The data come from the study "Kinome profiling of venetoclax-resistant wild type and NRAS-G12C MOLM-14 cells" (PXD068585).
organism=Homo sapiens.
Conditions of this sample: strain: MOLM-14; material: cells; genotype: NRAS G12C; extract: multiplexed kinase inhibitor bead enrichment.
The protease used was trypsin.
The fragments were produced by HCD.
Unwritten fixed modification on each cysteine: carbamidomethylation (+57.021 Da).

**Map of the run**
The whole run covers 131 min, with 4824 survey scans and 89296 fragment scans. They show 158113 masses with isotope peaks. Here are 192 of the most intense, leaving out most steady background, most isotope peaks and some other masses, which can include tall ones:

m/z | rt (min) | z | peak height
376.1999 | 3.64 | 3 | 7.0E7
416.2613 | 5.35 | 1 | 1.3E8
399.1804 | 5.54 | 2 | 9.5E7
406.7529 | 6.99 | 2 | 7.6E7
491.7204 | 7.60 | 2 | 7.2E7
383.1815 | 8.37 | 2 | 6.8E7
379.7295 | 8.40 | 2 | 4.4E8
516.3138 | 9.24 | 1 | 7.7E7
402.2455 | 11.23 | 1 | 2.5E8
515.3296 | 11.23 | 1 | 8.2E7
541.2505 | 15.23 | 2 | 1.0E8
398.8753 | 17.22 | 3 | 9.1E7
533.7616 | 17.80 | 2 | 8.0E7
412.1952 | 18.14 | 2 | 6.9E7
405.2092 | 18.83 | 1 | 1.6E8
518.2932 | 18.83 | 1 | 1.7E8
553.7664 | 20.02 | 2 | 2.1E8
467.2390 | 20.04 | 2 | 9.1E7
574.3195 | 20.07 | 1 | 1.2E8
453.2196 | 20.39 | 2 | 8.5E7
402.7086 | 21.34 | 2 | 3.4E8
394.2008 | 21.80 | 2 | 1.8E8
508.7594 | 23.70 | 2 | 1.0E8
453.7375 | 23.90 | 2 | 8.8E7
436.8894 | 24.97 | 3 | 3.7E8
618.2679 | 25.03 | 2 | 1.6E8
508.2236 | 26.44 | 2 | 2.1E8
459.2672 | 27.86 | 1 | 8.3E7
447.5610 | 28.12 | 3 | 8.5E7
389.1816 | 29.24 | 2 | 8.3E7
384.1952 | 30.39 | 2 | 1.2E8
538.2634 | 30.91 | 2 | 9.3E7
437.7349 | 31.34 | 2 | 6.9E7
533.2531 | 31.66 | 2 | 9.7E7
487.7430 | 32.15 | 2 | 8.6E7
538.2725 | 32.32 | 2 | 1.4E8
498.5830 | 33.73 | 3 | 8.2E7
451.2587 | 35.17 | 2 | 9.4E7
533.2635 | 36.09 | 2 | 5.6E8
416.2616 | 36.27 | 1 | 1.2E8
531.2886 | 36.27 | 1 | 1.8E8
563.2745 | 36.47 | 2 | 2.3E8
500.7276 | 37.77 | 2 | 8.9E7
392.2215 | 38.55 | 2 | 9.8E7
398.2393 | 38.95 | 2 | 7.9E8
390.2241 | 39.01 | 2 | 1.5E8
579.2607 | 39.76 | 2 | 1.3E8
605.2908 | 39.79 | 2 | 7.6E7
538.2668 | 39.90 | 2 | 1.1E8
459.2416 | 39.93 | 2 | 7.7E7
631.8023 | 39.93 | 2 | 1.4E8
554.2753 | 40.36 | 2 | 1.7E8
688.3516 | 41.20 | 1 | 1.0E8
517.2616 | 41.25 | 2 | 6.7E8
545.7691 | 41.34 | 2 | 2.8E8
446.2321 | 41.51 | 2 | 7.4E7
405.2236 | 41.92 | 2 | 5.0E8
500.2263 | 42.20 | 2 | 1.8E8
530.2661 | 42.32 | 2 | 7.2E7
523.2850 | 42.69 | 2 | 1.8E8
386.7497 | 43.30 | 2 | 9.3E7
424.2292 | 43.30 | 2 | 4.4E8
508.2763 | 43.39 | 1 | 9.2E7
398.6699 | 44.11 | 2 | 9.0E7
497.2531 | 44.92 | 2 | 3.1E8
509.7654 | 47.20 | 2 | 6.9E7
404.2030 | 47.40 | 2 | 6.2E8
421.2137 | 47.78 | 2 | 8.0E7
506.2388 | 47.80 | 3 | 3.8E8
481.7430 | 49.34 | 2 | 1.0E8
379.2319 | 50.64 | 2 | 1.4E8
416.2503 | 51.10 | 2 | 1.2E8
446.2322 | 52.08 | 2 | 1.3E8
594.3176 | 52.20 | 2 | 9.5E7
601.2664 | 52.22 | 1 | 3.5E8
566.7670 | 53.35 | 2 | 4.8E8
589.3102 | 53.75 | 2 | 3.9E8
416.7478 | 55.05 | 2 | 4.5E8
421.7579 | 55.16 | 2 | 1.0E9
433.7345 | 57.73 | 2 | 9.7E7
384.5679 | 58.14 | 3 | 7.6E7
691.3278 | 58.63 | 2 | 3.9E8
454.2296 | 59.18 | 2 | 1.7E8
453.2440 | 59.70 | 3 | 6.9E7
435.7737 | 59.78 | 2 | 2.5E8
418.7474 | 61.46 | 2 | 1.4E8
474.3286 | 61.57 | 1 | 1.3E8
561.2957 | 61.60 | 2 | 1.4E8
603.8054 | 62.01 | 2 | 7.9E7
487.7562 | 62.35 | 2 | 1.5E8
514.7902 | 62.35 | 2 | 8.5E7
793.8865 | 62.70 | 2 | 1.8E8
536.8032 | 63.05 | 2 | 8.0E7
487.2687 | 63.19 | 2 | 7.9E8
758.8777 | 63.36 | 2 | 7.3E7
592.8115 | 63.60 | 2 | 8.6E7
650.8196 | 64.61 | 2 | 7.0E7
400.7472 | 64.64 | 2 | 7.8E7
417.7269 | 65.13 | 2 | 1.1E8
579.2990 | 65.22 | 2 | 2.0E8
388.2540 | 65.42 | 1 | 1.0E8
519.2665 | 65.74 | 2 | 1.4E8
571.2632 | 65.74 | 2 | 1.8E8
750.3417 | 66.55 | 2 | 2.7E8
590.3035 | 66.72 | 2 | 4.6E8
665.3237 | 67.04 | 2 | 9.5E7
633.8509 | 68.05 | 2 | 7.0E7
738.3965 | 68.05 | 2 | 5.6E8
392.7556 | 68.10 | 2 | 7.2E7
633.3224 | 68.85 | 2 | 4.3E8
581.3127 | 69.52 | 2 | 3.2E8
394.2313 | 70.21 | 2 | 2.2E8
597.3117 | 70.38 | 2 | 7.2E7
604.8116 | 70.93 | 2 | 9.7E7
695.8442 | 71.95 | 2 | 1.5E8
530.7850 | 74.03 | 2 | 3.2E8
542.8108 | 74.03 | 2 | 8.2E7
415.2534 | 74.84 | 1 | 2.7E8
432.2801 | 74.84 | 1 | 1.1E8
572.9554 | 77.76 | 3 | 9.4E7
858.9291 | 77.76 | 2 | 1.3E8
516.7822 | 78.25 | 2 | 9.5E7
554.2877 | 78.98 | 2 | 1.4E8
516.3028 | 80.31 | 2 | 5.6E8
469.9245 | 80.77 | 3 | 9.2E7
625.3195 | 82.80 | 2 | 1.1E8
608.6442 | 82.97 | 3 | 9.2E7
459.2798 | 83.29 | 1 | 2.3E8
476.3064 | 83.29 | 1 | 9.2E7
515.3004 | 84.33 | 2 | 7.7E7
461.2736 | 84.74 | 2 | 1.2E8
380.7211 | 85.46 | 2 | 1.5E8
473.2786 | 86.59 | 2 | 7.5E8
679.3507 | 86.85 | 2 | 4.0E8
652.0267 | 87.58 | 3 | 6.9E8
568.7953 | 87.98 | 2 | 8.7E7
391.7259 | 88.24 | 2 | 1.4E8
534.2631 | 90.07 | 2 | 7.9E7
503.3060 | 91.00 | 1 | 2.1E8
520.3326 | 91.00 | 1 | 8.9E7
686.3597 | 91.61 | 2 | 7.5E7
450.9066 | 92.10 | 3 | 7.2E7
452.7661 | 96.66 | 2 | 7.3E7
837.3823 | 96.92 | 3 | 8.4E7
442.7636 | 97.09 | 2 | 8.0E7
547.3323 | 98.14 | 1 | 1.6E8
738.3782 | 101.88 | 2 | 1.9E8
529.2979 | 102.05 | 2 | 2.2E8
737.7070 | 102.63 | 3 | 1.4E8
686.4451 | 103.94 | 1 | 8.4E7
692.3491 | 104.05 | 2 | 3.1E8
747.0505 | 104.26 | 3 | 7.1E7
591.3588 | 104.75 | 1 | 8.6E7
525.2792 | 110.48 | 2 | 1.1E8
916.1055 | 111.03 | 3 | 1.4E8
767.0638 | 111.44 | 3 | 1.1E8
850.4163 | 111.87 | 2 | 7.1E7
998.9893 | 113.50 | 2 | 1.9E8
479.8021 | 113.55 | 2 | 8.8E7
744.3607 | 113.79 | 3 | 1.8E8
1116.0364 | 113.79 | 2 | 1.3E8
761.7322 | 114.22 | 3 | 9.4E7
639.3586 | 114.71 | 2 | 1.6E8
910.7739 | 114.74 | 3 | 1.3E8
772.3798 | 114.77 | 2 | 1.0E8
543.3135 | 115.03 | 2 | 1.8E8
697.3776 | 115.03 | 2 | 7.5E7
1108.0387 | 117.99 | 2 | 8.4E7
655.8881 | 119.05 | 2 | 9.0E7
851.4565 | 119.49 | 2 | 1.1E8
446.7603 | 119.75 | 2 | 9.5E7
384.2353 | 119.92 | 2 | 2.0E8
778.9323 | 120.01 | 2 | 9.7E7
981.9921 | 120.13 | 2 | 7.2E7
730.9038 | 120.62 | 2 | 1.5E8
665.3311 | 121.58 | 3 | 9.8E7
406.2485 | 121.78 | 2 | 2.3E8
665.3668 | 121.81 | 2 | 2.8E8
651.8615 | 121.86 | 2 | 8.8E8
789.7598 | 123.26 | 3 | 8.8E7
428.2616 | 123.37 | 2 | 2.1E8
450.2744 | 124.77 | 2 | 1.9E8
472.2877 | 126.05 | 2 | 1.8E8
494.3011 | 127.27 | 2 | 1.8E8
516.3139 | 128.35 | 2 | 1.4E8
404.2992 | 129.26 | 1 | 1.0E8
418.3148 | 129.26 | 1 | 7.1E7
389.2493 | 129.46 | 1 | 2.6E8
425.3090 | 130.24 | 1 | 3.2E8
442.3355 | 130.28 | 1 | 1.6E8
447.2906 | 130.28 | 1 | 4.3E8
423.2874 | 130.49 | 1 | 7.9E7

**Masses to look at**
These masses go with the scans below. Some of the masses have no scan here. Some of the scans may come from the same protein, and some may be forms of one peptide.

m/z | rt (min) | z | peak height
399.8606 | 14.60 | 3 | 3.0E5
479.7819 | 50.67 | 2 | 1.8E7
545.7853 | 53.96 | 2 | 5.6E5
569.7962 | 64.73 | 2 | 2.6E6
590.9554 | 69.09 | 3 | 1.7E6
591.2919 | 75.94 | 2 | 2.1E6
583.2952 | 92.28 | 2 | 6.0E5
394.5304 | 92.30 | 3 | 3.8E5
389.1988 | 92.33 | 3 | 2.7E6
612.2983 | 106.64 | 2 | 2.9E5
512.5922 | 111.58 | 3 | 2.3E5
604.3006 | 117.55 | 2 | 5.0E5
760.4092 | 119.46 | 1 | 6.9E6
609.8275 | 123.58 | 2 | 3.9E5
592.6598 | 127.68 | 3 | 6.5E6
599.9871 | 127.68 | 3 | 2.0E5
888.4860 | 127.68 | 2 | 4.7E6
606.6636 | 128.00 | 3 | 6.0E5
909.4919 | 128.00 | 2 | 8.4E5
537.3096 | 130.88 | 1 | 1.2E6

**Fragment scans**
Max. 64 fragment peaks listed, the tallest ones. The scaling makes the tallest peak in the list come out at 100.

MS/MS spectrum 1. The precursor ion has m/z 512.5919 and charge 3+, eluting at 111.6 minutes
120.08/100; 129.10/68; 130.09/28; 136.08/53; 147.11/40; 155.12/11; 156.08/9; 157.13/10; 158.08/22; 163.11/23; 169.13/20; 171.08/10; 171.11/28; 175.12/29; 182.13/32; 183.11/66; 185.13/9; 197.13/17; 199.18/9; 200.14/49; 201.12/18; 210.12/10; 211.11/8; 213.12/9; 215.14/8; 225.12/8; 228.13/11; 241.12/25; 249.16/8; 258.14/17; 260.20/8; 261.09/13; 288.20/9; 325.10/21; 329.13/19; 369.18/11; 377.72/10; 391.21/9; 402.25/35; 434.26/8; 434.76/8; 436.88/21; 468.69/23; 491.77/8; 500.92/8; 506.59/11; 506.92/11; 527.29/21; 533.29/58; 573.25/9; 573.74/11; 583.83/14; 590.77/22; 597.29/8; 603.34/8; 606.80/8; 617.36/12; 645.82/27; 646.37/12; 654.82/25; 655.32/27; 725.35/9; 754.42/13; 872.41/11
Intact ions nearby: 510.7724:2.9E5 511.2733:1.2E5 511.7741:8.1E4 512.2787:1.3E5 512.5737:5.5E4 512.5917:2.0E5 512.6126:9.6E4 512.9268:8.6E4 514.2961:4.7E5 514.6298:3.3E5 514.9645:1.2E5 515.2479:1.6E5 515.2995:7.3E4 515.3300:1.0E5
What each peak is: y1 (147.11), y2 (260.20), y6 2+ (391.21), y11 2+ (654.82), y11 3+ (436.88), b2 (228.13), y1-H2O (129.10), y1-NH3 (130.09), y10-H2O 2+ (597.29), y11-H2O 2+ (645.82), b2-H2O (210.12), b2-NH3 (211.11), a2 (200.14), prec-H2O 3+ (506.59), prec-NH3 3+ (506.92), y11 2+ M+1 (655.32)
Proposed peptide: QVPVESDLQEIIK and a calcium ion in place of two protons (+37.947 Da), position not fixed by the fragments
Probability correct: 40%
Also possible: none in contention

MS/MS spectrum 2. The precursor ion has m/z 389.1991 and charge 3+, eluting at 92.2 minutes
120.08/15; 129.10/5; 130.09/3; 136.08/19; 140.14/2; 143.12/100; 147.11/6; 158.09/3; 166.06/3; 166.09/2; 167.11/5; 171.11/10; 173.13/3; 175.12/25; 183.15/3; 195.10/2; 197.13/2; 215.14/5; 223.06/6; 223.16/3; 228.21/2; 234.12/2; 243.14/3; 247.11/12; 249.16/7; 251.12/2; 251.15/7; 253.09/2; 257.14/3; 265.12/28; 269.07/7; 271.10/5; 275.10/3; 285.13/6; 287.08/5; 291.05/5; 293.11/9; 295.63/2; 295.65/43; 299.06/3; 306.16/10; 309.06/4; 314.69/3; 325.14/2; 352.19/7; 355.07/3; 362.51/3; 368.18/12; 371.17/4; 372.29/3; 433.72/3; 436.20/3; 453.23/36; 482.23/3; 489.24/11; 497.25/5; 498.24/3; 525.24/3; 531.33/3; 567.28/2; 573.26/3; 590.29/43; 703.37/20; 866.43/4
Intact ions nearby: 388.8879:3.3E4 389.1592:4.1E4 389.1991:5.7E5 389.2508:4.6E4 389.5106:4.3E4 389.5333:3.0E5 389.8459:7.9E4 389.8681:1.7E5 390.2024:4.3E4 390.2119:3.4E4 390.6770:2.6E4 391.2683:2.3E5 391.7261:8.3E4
What each peak is: y1 (175.12), y2 (306.16), y3 (453.23), y4 (590.29), y4 2+ (295.65), y5 (703.37), y5 2+ (352.19), y6 (866.43), y6 2+ (433.72), y7 2+ (498.24), b2 (171.11), y1-NH3 (158.09), y3-NH3 (436.20), y4-NH3 (573.26), y7-H2O 2+ (489.24), a2 (143.12), internal LE-CO (215.14), internal LH-CO (223.16), internal LE (243.14), internal LH (251.15), internal HF-CO (257.14), internal EY-CO (265.12), internal EY-H2O (275.10), internal HF (285.13), internal EY (293.11), immonium F (120.08), immonium Y (136.08)
Proposed peptide: GLEYLHFMR
Probability correct: 99%
Also possible: none in contention

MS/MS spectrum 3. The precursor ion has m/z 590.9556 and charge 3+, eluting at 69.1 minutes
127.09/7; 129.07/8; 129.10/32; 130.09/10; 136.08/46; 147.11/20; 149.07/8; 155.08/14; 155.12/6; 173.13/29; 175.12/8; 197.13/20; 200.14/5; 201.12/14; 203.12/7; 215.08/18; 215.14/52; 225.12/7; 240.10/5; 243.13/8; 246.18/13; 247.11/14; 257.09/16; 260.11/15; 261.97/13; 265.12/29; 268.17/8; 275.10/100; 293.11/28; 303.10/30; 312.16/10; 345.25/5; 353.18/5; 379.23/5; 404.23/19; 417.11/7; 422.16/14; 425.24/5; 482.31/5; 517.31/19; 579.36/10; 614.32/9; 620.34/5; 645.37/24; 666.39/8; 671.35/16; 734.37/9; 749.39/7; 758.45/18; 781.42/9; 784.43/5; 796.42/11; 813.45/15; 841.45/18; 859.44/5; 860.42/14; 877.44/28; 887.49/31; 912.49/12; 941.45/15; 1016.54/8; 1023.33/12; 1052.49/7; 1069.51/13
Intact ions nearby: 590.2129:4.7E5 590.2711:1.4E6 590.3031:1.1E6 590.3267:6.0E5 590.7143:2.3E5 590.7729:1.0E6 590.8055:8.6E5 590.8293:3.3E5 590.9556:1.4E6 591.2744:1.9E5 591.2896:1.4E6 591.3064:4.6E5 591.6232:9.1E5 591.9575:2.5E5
What each peak is: y1 (147.11), y2 (246.18), y3 (345.25), y3 2+ (173.13), y4 (482.31), y5 (579.36), y6 (666.39), y7 (781.42), y8 (941.45), y9 (1069.51), b2 (243.13), y1-H2O (129.10), y1-NH3 (130.09), y9-NH3 (1052.49), b2-H2O (225.12), b3-H2O (312.16), b4-H2O (425.24), a2 (215.14)
Proposed peptide: EISIMQQCDSPHVVK
Probability correct: 99%
Also possible: none in contention
Likely interfering peptide: YEELQITAGR/2 at m/z 590.30, with y1 (175.12), b2 (293.11), y4 (404.23), b3 (422.16), y5 (517.31), y6 (645.37), y7 (758.45), y8 (887.49), y9 (1016.54)

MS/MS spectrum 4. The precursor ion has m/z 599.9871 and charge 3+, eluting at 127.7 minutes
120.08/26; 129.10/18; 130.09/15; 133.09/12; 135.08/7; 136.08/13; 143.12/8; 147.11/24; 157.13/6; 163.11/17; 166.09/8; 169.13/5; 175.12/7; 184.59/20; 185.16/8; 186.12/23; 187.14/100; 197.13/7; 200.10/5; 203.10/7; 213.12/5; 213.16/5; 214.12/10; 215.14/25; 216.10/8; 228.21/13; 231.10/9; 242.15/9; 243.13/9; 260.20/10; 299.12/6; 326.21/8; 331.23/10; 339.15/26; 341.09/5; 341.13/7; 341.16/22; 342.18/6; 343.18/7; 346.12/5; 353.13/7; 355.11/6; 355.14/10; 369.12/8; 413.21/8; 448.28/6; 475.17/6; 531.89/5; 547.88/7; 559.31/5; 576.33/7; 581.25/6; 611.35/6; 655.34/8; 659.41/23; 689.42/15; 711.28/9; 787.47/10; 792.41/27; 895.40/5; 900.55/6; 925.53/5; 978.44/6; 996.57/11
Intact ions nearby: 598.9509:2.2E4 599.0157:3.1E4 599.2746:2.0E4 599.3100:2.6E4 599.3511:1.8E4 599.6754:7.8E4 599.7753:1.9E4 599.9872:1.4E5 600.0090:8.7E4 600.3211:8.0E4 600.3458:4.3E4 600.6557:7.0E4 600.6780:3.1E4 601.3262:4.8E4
What each peak is: y1 (147.11), y2 (260.20), y4 (448.28), y5 (576.33), y6 (689.42), y14 2+ (792.41), b2 (215.14), b6 (711.28), b8 (895.40), y1-H2O (129.10), y1-NH3 (130.09), y5-NH3 (559.31), b2-H2O (197.13), b9-H2O (978.44), a2 (187.14), internal TED (346.12)
Proposed peptide: TLTEDEIATILQSTLK plus a sodium ion in place of a proton (+21.982 Da), site not determined
Probability correct: 90%
Also possible: none in contention

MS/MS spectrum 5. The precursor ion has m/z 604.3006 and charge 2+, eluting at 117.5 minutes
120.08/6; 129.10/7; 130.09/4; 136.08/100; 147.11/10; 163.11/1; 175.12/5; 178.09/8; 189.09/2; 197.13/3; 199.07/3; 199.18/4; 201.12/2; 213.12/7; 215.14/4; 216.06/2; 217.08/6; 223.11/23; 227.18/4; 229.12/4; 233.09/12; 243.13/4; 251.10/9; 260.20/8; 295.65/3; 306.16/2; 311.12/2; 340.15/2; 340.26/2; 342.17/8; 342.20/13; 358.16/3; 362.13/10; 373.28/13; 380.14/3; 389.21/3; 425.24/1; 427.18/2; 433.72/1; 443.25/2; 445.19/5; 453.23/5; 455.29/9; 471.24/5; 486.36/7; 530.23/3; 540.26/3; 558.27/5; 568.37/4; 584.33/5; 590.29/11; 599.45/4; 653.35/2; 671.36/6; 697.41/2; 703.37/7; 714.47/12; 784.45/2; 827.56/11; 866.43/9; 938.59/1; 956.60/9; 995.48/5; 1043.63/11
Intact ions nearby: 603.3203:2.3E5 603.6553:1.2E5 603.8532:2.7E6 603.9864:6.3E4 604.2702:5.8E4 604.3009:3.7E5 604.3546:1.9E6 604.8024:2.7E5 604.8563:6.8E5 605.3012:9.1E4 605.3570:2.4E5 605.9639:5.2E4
Compared with scan 2, the neutral mass is about 42.01 Da heavier. The peaks in common include that scan's y1, y2, y3, y4, y4 2+, y5, y6 and y6 2+. Moved by the same mass: scan 2's b2 to 213.12.
What each peak is: y1 (175.12), y2 (306.16), y3 (453.23), y4 (590.29), y4 2+ (295.65), y5 (703.37), y6 (866.43), y6 2+ (433.72), y7 (995.48), b2 (213.12), b3 (342.17), immonium F (120.08), immonium Y (136.08)
Proposed peptide: [+42.0106]-GLEYLHFMR
Probability correct: 85%
Also possible: none in contention

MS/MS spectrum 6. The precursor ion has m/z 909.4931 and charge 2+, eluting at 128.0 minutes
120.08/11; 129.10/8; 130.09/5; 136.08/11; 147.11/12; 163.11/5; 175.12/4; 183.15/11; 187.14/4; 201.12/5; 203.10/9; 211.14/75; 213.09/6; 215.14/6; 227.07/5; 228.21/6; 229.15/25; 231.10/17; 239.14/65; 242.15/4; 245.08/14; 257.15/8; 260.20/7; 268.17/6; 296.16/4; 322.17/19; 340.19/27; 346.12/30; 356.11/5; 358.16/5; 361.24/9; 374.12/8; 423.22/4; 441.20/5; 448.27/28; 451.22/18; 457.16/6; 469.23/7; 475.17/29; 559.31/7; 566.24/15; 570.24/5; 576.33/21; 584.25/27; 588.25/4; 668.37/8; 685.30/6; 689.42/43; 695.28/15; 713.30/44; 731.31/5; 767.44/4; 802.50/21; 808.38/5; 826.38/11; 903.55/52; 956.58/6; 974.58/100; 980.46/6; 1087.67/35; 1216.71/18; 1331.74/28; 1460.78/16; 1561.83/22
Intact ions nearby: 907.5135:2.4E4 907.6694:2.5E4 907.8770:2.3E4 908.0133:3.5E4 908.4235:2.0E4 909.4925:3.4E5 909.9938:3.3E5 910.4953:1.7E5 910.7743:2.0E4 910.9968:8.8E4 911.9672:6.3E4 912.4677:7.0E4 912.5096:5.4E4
Compared with scan 4, this peptide measures about 20.03 Da heavier. Shared peaks include scan 4's y1, y2, y4, y5 and y6. Shifted by that mass: scan 4's b6 to 731.31.
What each peak is: y1 (147.11), y2 (260.20), y3 (361.24), y4 (448.27), y5 (576.33), y6 (689.42), y7 (802.50), y8 (903.55), y9 (974.58), y10 (1087.67), y11 (1216.71), y12 (1331.74), y13 (1460.78), y14 (1561.83), b2 (257.15), b6 (731.31), y1-H2O (129.10), y1-NH3 (130.09), y5-NH3 (559.31), y9-H2O (956.58), b2-H2O (239.14), b3-H2O (340.19), b4-H2O (469.23), b5-H2O (584.25), b6-H2O (713.30), b7-H2O (826.38), a2 (229.15), internal LT-CO (187.14), internal TE-CO (203.10), internal TE-H2O (213.09), internal LT (215.14), internal ED-H2O (227.07), internal TE (231.10), internal LQ (242.15), internal ED (245.08), internal TED (346.12), internal EDE-H2O (356.11), internal DEI (358.16), internal EDE (374.12), internal TEDE (475.17)
Proposed peptide: [+42.0106]-TLTEDEIATILQSTLK
Probability correct: 75%
Also possible: none in contention

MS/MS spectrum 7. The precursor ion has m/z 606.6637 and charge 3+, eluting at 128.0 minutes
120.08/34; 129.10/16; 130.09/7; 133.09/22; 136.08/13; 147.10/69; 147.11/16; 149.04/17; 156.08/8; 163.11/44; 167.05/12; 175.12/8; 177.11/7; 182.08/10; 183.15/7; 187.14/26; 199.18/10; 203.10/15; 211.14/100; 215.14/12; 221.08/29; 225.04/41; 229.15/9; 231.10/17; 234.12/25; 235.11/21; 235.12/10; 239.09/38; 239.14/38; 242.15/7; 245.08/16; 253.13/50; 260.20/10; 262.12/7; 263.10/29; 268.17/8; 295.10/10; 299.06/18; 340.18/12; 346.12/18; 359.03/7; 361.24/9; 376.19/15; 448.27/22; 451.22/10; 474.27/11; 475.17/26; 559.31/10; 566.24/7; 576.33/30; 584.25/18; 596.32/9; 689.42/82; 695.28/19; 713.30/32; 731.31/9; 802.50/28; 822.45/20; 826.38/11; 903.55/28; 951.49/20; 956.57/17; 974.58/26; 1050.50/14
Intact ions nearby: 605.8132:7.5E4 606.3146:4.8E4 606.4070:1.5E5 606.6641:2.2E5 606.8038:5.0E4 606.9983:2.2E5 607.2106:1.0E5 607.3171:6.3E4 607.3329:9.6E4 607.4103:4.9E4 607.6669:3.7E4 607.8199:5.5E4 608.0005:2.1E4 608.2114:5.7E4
Relative to scan 4, this peptide measures about 20.03 Da heavier. Shared peaks include that scan's y1, y2, y4, y5 and y6. Moved by the same mass: that scan's b6 to 731.31.
What each peak is: y1 (147.11), y2 (260.20), y3 (361.24), y4 (448.27), y5 (576.33), y6 (689.42), y7 (802.50), y8 (903.55), y9 (974.58), b6 (731.31), y1-H2O (129.10), y1-NH3 (130.09), y5-NH3 (559.31), y9-H2O (956.57), b2-H2O (239.14), b3-H2O (340.18), b5-H2O (584.25), b6-H2O (713.30), b7-H2O (826.38), a2 (229.15), internal TED (346.12), internal TEDE (475.17)
Proposed peptide: [+42.0106]-TLTEDEIATILQSTLK
Probability correct: 85%
Also possible: none in contention

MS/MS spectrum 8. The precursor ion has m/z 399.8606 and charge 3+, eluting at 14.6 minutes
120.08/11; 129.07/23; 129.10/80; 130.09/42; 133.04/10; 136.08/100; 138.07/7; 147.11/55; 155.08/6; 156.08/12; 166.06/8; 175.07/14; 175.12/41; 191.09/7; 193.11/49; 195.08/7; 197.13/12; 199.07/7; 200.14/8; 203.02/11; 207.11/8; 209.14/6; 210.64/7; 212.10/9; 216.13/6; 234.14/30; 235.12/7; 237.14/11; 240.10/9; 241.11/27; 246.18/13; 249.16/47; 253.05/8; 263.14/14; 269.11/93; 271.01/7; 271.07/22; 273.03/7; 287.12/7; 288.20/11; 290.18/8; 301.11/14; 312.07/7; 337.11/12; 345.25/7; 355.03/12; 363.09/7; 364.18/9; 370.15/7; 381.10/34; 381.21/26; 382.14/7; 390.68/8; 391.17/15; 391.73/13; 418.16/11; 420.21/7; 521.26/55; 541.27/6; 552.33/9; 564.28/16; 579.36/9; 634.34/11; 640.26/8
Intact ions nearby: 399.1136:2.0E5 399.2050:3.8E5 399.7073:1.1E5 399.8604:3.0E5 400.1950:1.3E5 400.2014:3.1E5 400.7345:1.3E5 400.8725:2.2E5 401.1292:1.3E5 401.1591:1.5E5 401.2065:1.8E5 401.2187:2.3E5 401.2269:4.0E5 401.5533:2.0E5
Relative to scan 3, the neutral mass is about 573.29 Da lighter. Recurring here: that scan's y1, y2, y3 and y5.
What each peak is: y1 (147.11), y2 (246.18), y3 (345.25), y5 (579.36), y5 2+ (290.18), y1-H2O (129.10), y1-NH3 (130.09), b2-NH3 (240.10), b7-H2O 2+ (418.16), immonium C(cam) (133.04)
Proposed peptide: QQCDSPHVVK
Probability correct: 70%
Also possible: none in contention

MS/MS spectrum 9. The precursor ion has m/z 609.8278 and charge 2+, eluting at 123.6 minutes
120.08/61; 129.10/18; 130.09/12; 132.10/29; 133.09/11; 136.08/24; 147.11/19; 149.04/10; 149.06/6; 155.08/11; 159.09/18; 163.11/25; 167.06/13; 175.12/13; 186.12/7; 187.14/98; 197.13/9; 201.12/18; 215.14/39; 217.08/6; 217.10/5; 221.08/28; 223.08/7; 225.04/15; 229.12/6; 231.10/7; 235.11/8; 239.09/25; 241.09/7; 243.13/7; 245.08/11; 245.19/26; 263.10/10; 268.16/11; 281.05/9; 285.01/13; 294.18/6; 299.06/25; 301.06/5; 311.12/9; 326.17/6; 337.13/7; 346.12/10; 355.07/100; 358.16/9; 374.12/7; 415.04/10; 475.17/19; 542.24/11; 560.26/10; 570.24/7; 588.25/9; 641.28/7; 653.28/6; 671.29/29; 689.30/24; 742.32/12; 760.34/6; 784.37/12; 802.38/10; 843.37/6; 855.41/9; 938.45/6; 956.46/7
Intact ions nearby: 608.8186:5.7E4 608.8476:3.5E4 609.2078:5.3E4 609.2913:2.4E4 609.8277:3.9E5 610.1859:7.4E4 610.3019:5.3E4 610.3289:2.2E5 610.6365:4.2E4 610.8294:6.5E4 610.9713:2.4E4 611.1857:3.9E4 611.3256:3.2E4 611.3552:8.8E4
What each peak is: y1 (132.10), y2 (245.19), b2 (215.14), b5 (560.26), b6 (689.30), b7 (802.38), b2-H2O (197.13), b5-H2O (542.24), b6-H2O (671.29), b7-H2O (784.37), b8-H2O (855.41), b9-H2O (956.46), a2 (187.14), internal TED (346.12), internal DEI (358.16), internal EDE (374.12), internal TEDE (475.17)
Proposed peptide: TLTEDEIATIL
Probability correct: 99%
Also possible: none in contention

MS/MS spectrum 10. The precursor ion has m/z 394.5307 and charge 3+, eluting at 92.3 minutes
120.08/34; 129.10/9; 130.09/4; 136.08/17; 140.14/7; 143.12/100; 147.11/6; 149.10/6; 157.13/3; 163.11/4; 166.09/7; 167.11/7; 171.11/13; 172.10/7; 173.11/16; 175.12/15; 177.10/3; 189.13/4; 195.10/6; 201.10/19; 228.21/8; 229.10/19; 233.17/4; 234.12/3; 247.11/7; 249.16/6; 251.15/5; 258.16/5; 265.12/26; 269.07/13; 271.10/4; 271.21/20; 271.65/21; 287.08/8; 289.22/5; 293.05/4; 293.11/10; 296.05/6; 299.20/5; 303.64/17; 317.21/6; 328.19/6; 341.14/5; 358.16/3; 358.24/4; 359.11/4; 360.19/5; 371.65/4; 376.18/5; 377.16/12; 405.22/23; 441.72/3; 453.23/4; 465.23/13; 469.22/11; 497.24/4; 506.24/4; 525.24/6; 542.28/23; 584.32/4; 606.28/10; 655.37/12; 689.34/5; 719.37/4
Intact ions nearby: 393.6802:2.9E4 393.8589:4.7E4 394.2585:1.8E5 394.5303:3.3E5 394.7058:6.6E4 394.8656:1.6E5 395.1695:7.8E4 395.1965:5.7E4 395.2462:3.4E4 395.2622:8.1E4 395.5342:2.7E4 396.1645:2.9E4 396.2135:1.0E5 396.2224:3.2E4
Against scan 2, the neutral mass is about 15.99 Da heavier. Recurring here: that scan's b2 and y1. Shifted by that mass, divided by the ion's charge: that scan's y3 to 469.22, y4 to 606.28, y4 2+ to 303.64, y5 to 719.37, y5 2+ to 360.19.
What each peak is: y1 (175.12), y3 (469.22), y4 (606.28), y4 2+ (303.64), y5 (719.37), y5 2+ (360.19), y6 2+ (441.72), y7 2+ (506.24), b2 (171.11), y2-CH4SO (258.16), y3-CH4SO (405.22), y4-CH4SO (542.28), y4-CH4SO 2+ (271.65), y5-CH4SO (655.37), y5-CH4SO 2+ (328.19), y7-H2O 2+ (497.24), a2 (143.12), immonium F (120.08), immonium Y (136.08)
Proposed peptide: GLEYLHFM[+15.9949]R
Probability correct: 99%
Also possible: none in contention

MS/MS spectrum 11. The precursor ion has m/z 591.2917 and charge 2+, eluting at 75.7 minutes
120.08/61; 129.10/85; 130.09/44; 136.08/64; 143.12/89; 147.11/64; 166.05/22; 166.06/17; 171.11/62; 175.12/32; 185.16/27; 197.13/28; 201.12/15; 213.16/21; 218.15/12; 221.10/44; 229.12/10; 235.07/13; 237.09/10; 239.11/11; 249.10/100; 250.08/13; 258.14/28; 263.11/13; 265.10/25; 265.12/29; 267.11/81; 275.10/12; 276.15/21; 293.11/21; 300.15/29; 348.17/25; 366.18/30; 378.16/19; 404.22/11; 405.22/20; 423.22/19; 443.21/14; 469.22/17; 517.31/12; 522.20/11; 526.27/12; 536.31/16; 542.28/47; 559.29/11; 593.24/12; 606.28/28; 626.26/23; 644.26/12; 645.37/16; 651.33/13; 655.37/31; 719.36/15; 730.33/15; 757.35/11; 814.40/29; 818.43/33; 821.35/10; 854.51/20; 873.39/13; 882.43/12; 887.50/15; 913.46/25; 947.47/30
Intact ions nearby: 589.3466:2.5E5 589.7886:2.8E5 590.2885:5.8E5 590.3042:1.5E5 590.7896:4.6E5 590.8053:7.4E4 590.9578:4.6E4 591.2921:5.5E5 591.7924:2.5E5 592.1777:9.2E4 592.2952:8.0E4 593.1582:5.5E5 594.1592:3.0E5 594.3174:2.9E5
Same neutral mass as scan 10, in a different charge state, but 17 min earlier. Recurring here: scan 10's b2, y1, y3, y4 and y5.
What each peak is: y1 (175.12), y3 (469.22), y4 (606.28), y5 (719.36), y6 (882.43), b2 (171.11), b3 (300.15), y3-CH4SO (405.22), y4-CH4SO (542.28), y5-CH4SO (655.37), y6-CH4SO (818.43), y7-CH4SO (947.47), a2 (143.12), prec-CH4SO 2+ (559.29), immonium F (120.08), immonium Y (136.08)
Proposed peptide: GLEYLHFM[+15.9949]R
Probability correct: 99%
Also possible: none in contention
Likely interfering peptide: YEELQITAGR/2 at m/z 590.31, with b2 (293.11), y4 (404.22), y5 (517.31), y6 (645.37), y8 (887.50)

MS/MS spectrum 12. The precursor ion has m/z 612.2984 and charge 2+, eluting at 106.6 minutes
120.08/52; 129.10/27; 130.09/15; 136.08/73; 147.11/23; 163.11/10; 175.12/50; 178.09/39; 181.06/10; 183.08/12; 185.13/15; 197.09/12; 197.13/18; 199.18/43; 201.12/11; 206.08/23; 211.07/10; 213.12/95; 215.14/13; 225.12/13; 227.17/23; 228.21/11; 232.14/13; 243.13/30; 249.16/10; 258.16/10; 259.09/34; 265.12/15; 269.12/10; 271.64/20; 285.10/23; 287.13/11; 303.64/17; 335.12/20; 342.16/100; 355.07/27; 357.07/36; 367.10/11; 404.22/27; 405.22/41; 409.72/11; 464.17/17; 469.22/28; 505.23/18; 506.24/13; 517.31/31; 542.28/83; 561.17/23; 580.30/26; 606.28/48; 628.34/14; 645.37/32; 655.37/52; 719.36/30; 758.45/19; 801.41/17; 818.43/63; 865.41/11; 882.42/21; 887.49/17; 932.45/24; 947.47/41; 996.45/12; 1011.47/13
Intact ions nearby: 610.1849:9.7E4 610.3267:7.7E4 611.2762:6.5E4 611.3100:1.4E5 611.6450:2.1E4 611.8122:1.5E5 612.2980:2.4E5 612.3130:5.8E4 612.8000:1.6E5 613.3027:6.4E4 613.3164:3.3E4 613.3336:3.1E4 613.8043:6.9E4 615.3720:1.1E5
Against scan 5, this peptide measures about 16.00 Da heavier. The peaks in common include scan 5's b2, b3 and y1. Moved by the same mass, divided by the ion's charge: scan 5's y3 to 469.22, y4 to 606.28, y4 2+ to 303.64, y5 to 719.36, y6 to 882.42.
What each peak is: y1 (175.12), y3 (469.22), y4 (606.28), y4 2+ (303.64), y5 (719.36), y6 (882.42), y7 (1011.47), y7 2+ (506.24), b2 (213.12), b3 (342.16), b4 (505.23), y2-CH4SO (258.16), y3-CH4SO (405.22), y4-CH4SO (542.28), y4-CH4SO 2+ (271.64), y5-CH4SO (655.37), y6-CH4SO (818.43), y6-NH3 (865.41), y7-CH4SO (947.47), a2 (185.13), prec-CH4SO 2+ (580.30), immonium F (120.08), immonium Y (136.08)
Proposed peptide: [+42.0106]-GLEYLHFM[+15.9949]R
Probability correct: 85%
Also possible: none in contention

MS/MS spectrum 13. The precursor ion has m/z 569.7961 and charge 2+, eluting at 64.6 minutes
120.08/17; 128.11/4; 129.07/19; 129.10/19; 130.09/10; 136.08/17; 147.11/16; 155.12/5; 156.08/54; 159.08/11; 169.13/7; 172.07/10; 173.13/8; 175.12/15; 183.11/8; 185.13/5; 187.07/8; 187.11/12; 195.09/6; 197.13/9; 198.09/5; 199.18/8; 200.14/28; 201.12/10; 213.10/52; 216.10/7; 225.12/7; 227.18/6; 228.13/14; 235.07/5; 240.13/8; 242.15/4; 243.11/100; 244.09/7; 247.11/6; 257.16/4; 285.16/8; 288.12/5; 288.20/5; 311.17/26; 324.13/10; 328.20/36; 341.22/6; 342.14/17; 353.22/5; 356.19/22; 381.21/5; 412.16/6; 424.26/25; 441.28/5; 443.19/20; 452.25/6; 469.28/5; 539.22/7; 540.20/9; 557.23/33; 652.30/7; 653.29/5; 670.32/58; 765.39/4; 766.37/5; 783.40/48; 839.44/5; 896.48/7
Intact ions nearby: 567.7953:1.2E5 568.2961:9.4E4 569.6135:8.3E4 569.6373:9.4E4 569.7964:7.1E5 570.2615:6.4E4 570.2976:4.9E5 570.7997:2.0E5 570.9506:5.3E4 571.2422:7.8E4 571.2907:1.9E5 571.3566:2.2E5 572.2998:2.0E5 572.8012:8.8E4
What each peak is: y1 (156.08), y2 (213.10), y3 (342.14), y4 (443.19), y5 (557.23), y6 (670.32), y7 (783.40), y8 (896.48), b2 (129.07), b3 (243.11), b4 (356.19), b5 (469.28), y2-H2O (195.09), y3-H2O (324.13), y5-H2O (539.22), y5-NH3 (540.20), y6-H2O (652.30), y6-NH3 (653.29), y7-H2O (765.39), y7-NH3 (766.37), b5-NH3 (452.25), a4 (328.20), a5 (441.28), internal EG-CO (159.08), internal GN (172.07), internal EG (187.07), internal NT-H2O (198.09), internal IL-CO (199.18), internal NI-CO (200.14), internal NT (216.10), internal IL (227.18), internal NI (228.13), internal GNI (285.16), internal TEG (288.12), internal NIL (341.22)
Proposed peptide: AGNILLNTEGH
Probability correct: 99%
Also possible: none in contention

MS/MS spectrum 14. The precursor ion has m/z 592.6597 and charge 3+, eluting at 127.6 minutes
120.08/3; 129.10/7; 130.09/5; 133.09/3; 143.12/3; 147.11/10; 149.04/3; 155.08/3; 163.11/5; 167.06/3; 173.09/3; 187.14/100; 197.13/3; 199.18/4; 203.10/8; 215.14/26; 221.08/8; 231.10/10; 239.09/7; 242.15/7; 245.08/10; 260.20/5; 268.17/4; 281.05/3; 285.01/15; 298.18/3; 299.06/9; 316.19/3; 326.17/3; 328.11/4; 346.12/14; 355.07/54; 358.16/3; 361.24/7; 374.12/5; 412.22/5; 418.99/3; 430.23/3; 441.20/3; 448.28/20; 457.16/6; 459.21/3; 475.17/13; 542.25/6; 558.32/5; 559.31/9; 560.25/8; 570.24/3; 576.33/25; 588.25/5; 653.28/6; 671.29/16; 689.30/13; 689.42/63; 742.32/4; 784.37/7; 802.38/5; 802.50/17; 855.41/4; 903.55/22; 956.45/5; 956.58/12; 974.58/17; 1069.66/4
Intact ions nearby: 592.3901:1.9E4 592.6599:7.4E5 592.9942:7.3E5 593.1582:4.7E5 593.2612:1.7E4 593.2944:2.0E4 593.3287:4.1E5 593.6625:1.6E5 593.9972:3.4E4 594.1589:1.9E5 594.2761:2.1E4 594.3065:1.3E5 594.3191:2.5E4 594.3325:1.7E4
Against scan 4, the neutral mass is about 21.98 Da lighter. Shared peaks include that scan's b2, y1, y2, y4, y5 and y6. Moved by the same mass: that scan's b6 to 689.30.
What each peak is: y1 (147.11), y2 (260.20), y3 (361.24), y4 (448.28), y5 (576.33), y6 (689.42), y7 (802.50), y8 (903.55), y9 (974.58), b2 (215.14), b3 (316.19), b5 (560.25), b6 (689.30), b7 (802.38), y1-H2O (129.10), y1-NH3 (130.09), y5-H2O (558.32), y5-NH3 (559.31), y9-H2O (956.58), y10-H2O (1069.66), b2-H2O (197.13), b3-H2O (298.18), b5-H2O (542.25), b6-H2O (671.29), b7-H2O (784.37), b8-H2O (855.41), b9-H2O (956.45), a2 (187.14), internal AT-H2O (155.08), internal AT (173.09), internal TE-CO (203.10), internal TE (231.10), internal LQ (242.15), internal ED (245.08), internal TED-H2O (328.11), internal TED (346.12), internal DEI (358.16), internal EDE (374.12), internal LQST (430.23), internal LTED (459.21), internal TEDE (475.17)
Proposed peptide: TLTEDEIATILQSTLK
Probability correct: 99%
Also possible: none in contention

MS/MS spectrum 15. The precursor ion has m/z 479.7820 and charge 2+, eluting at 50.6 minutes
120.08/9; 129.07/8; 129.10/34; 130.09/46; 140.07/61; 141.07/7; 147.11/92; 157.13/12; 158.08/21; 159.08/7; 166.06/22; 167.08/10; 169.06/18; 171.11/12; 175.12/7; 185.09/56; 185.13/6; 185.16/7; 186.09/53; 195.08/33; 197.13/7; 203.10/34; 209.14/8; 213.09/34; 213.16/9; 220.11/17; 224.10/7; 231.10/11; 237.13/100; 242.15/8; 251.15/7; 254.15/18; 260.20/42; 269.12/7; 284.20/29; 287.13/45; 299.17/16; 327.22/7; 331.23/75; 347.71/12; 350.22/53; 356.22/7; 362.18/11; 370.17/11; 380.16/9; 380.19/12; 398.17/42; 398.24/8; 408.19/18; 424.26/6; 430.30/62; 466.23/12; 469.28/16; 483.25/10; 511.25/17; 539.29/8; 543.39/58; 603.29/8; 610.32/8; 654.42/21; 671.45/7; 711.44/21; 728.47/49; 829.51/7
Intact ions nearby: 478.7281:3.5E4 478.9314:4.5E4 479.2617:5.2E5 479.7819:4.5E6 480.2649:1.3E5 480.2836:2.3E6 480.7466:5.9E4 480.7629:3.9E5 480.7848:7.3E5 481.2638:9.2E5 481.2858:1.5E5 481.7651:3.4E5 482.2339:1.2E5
What each peak is: y1 (147.11), y2 (260.20), y3 (331.23), y4 (430.30), y5 (543.39), y6 (671.45), y7 (728.47), y8 (829.51), b2 (231.10), y1-H2O (129.10), y1-NH3 (130.09), y6-NH3 (654.42), y7-NH3 (711.44), y7-NH3 2+ (356.22), b2-H2O (213.09), b4-H2O (398.17), b5-H2O (511.25), b6-H2O (610.32), a2 (203.10), internal TG-H2O (141.07), internal AI-CO (157.13), internal TG (159.08), internal VA (171.11), internal AI (185.13), internal IV-CO (185.16), internal GQ (186.09), internal IV (213.16), internal QI (242.15), internal TGQ-H2O (269.12), internal IVA (284.20), internal TGQ (287.13), internal GQI (299.17), internal GQIV (398.24)
Proposed peptide: ETGQIVAIK
Probability correct: 80%
Also possible: ETGQLVALK, probability 15%
Mass alone cannot separate the I and L versions.

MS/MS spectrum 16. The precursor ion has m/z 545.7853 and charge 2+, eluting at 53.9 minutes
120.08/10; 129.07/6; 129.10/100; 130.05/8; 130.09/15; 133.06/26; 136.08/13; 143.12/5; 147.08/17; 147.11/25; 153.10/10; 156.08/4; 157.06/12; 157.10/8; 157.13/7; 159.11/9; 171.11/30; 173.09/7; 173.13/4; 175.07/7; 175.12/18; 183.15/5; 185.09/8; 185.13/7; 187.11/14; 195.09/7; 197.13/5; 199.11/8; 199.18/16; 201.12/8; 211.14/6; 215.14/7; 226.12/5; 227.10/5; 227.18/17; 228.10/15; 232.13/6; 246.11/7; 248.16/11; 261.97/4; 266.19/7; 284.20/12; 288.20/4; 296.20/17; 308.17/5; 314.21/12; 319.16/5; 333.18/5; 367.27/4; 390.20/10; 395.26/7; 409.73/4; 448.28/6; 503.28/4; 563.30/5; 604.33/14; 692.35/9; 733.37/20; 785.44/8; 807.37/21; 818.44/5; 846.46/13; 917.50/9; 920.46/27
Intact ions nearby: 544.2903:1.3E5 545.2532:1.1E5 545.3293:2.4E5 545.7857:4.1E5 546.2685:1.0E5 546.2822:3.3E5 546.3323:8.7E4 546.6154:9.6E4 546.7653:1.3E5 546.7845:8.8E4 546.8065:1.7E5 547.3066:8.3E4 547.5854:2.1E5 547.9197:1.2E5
What each peak is: y1 (147.11), y2 (248.16), y4 (448.28), y5 (563.30), y6 (692.35), y7 (807.37), y8 (920.46), b1 (171.11), b2 (284.20), y1-H2O (129.10), y1-NH3 (130.09), b2-H2O (266.19), a1 (143.12)
Proposed peptide: [+42.0106]-KLDEDSLTK
Probability correct: 90%
Also possible: none in contention

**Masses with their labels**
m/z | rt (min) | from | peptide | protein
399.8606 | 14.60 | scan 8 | QQCDSPHVVK (uncertain) | STK4, if the peptide is right
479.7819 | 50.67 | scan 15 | ETGQIVAIK (I or L uncertain) | STK4 (or a close relative)
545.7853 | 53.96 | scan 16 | [+42.0106]-KLDEDSLTK | STK4
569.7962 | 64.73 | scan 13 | AGNILLNTEGH | STK4 (or a close relative)
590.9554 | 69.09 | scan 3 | EISIMQQCDSPHVVK | STK4
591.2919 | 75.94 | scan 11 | GLEYLHFM[+15.9949]R | STK4 (or a close relative)
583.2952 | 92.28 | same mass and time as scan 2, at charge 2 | GLEYLHFMR | STK4 (or a close relative)
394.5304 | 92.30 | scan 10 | GLEYLHFM[+15.9949]R | STK4 (or a close relative)
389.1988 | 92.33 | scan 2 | GLEYLHFMR | STK4 (or a close relative)
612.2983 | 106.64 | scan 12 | [+42.0106]-GLEYLHFM[+15.9949]R | STK4 (or a close relative)
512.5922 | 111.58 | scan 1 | QVPVESDLQEIIK and a calcium ion in place of two protons (+37.947 Da), position not fixed by the fragments (only a guess) | STK4 (or a close relative), if the peptide is right
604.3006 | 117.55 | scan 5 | [+42.0106]-GLEYLHFMR | STK4 (or a close relative)
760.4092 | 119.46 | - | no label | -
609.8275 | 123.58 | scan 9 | TLTEDEIATIL | STK4
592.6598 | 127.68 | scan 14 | TLTEDEIATILQSTLK | STK4
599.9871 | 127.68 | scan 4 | TLTEDEIATILQSTLK and a sodium ion in place of a proton (+21.982 Da), position not fixed by the fragments | STK4
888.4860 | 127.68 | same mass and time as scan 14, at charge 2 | TLTEDEIATILQSTLK | STK4
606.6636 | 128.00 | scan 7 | [+42.0106]-TLTEDEIATILQSTLK | STK4
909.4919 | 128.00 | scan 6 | [+42.0106]-TLTEDEIATILQSTLK (uncertain) | STK4, if the peptide is right
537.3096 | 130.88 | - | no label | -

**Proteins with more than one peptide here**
- Scans 2, 3, 4, 5, 7, 9, 10, 11, 12, 13, 14, 15 and 16: 7 peptides of Serine/threonine-protein kinase 4 (STK4, Q13043). These scans cover residues 16-24, 51-59, 73-87, 120-144 and 152-162 of its 487 residues. 3 of the peptides could also come from a close relative. Scans 1, 6 and 8 may belong here too.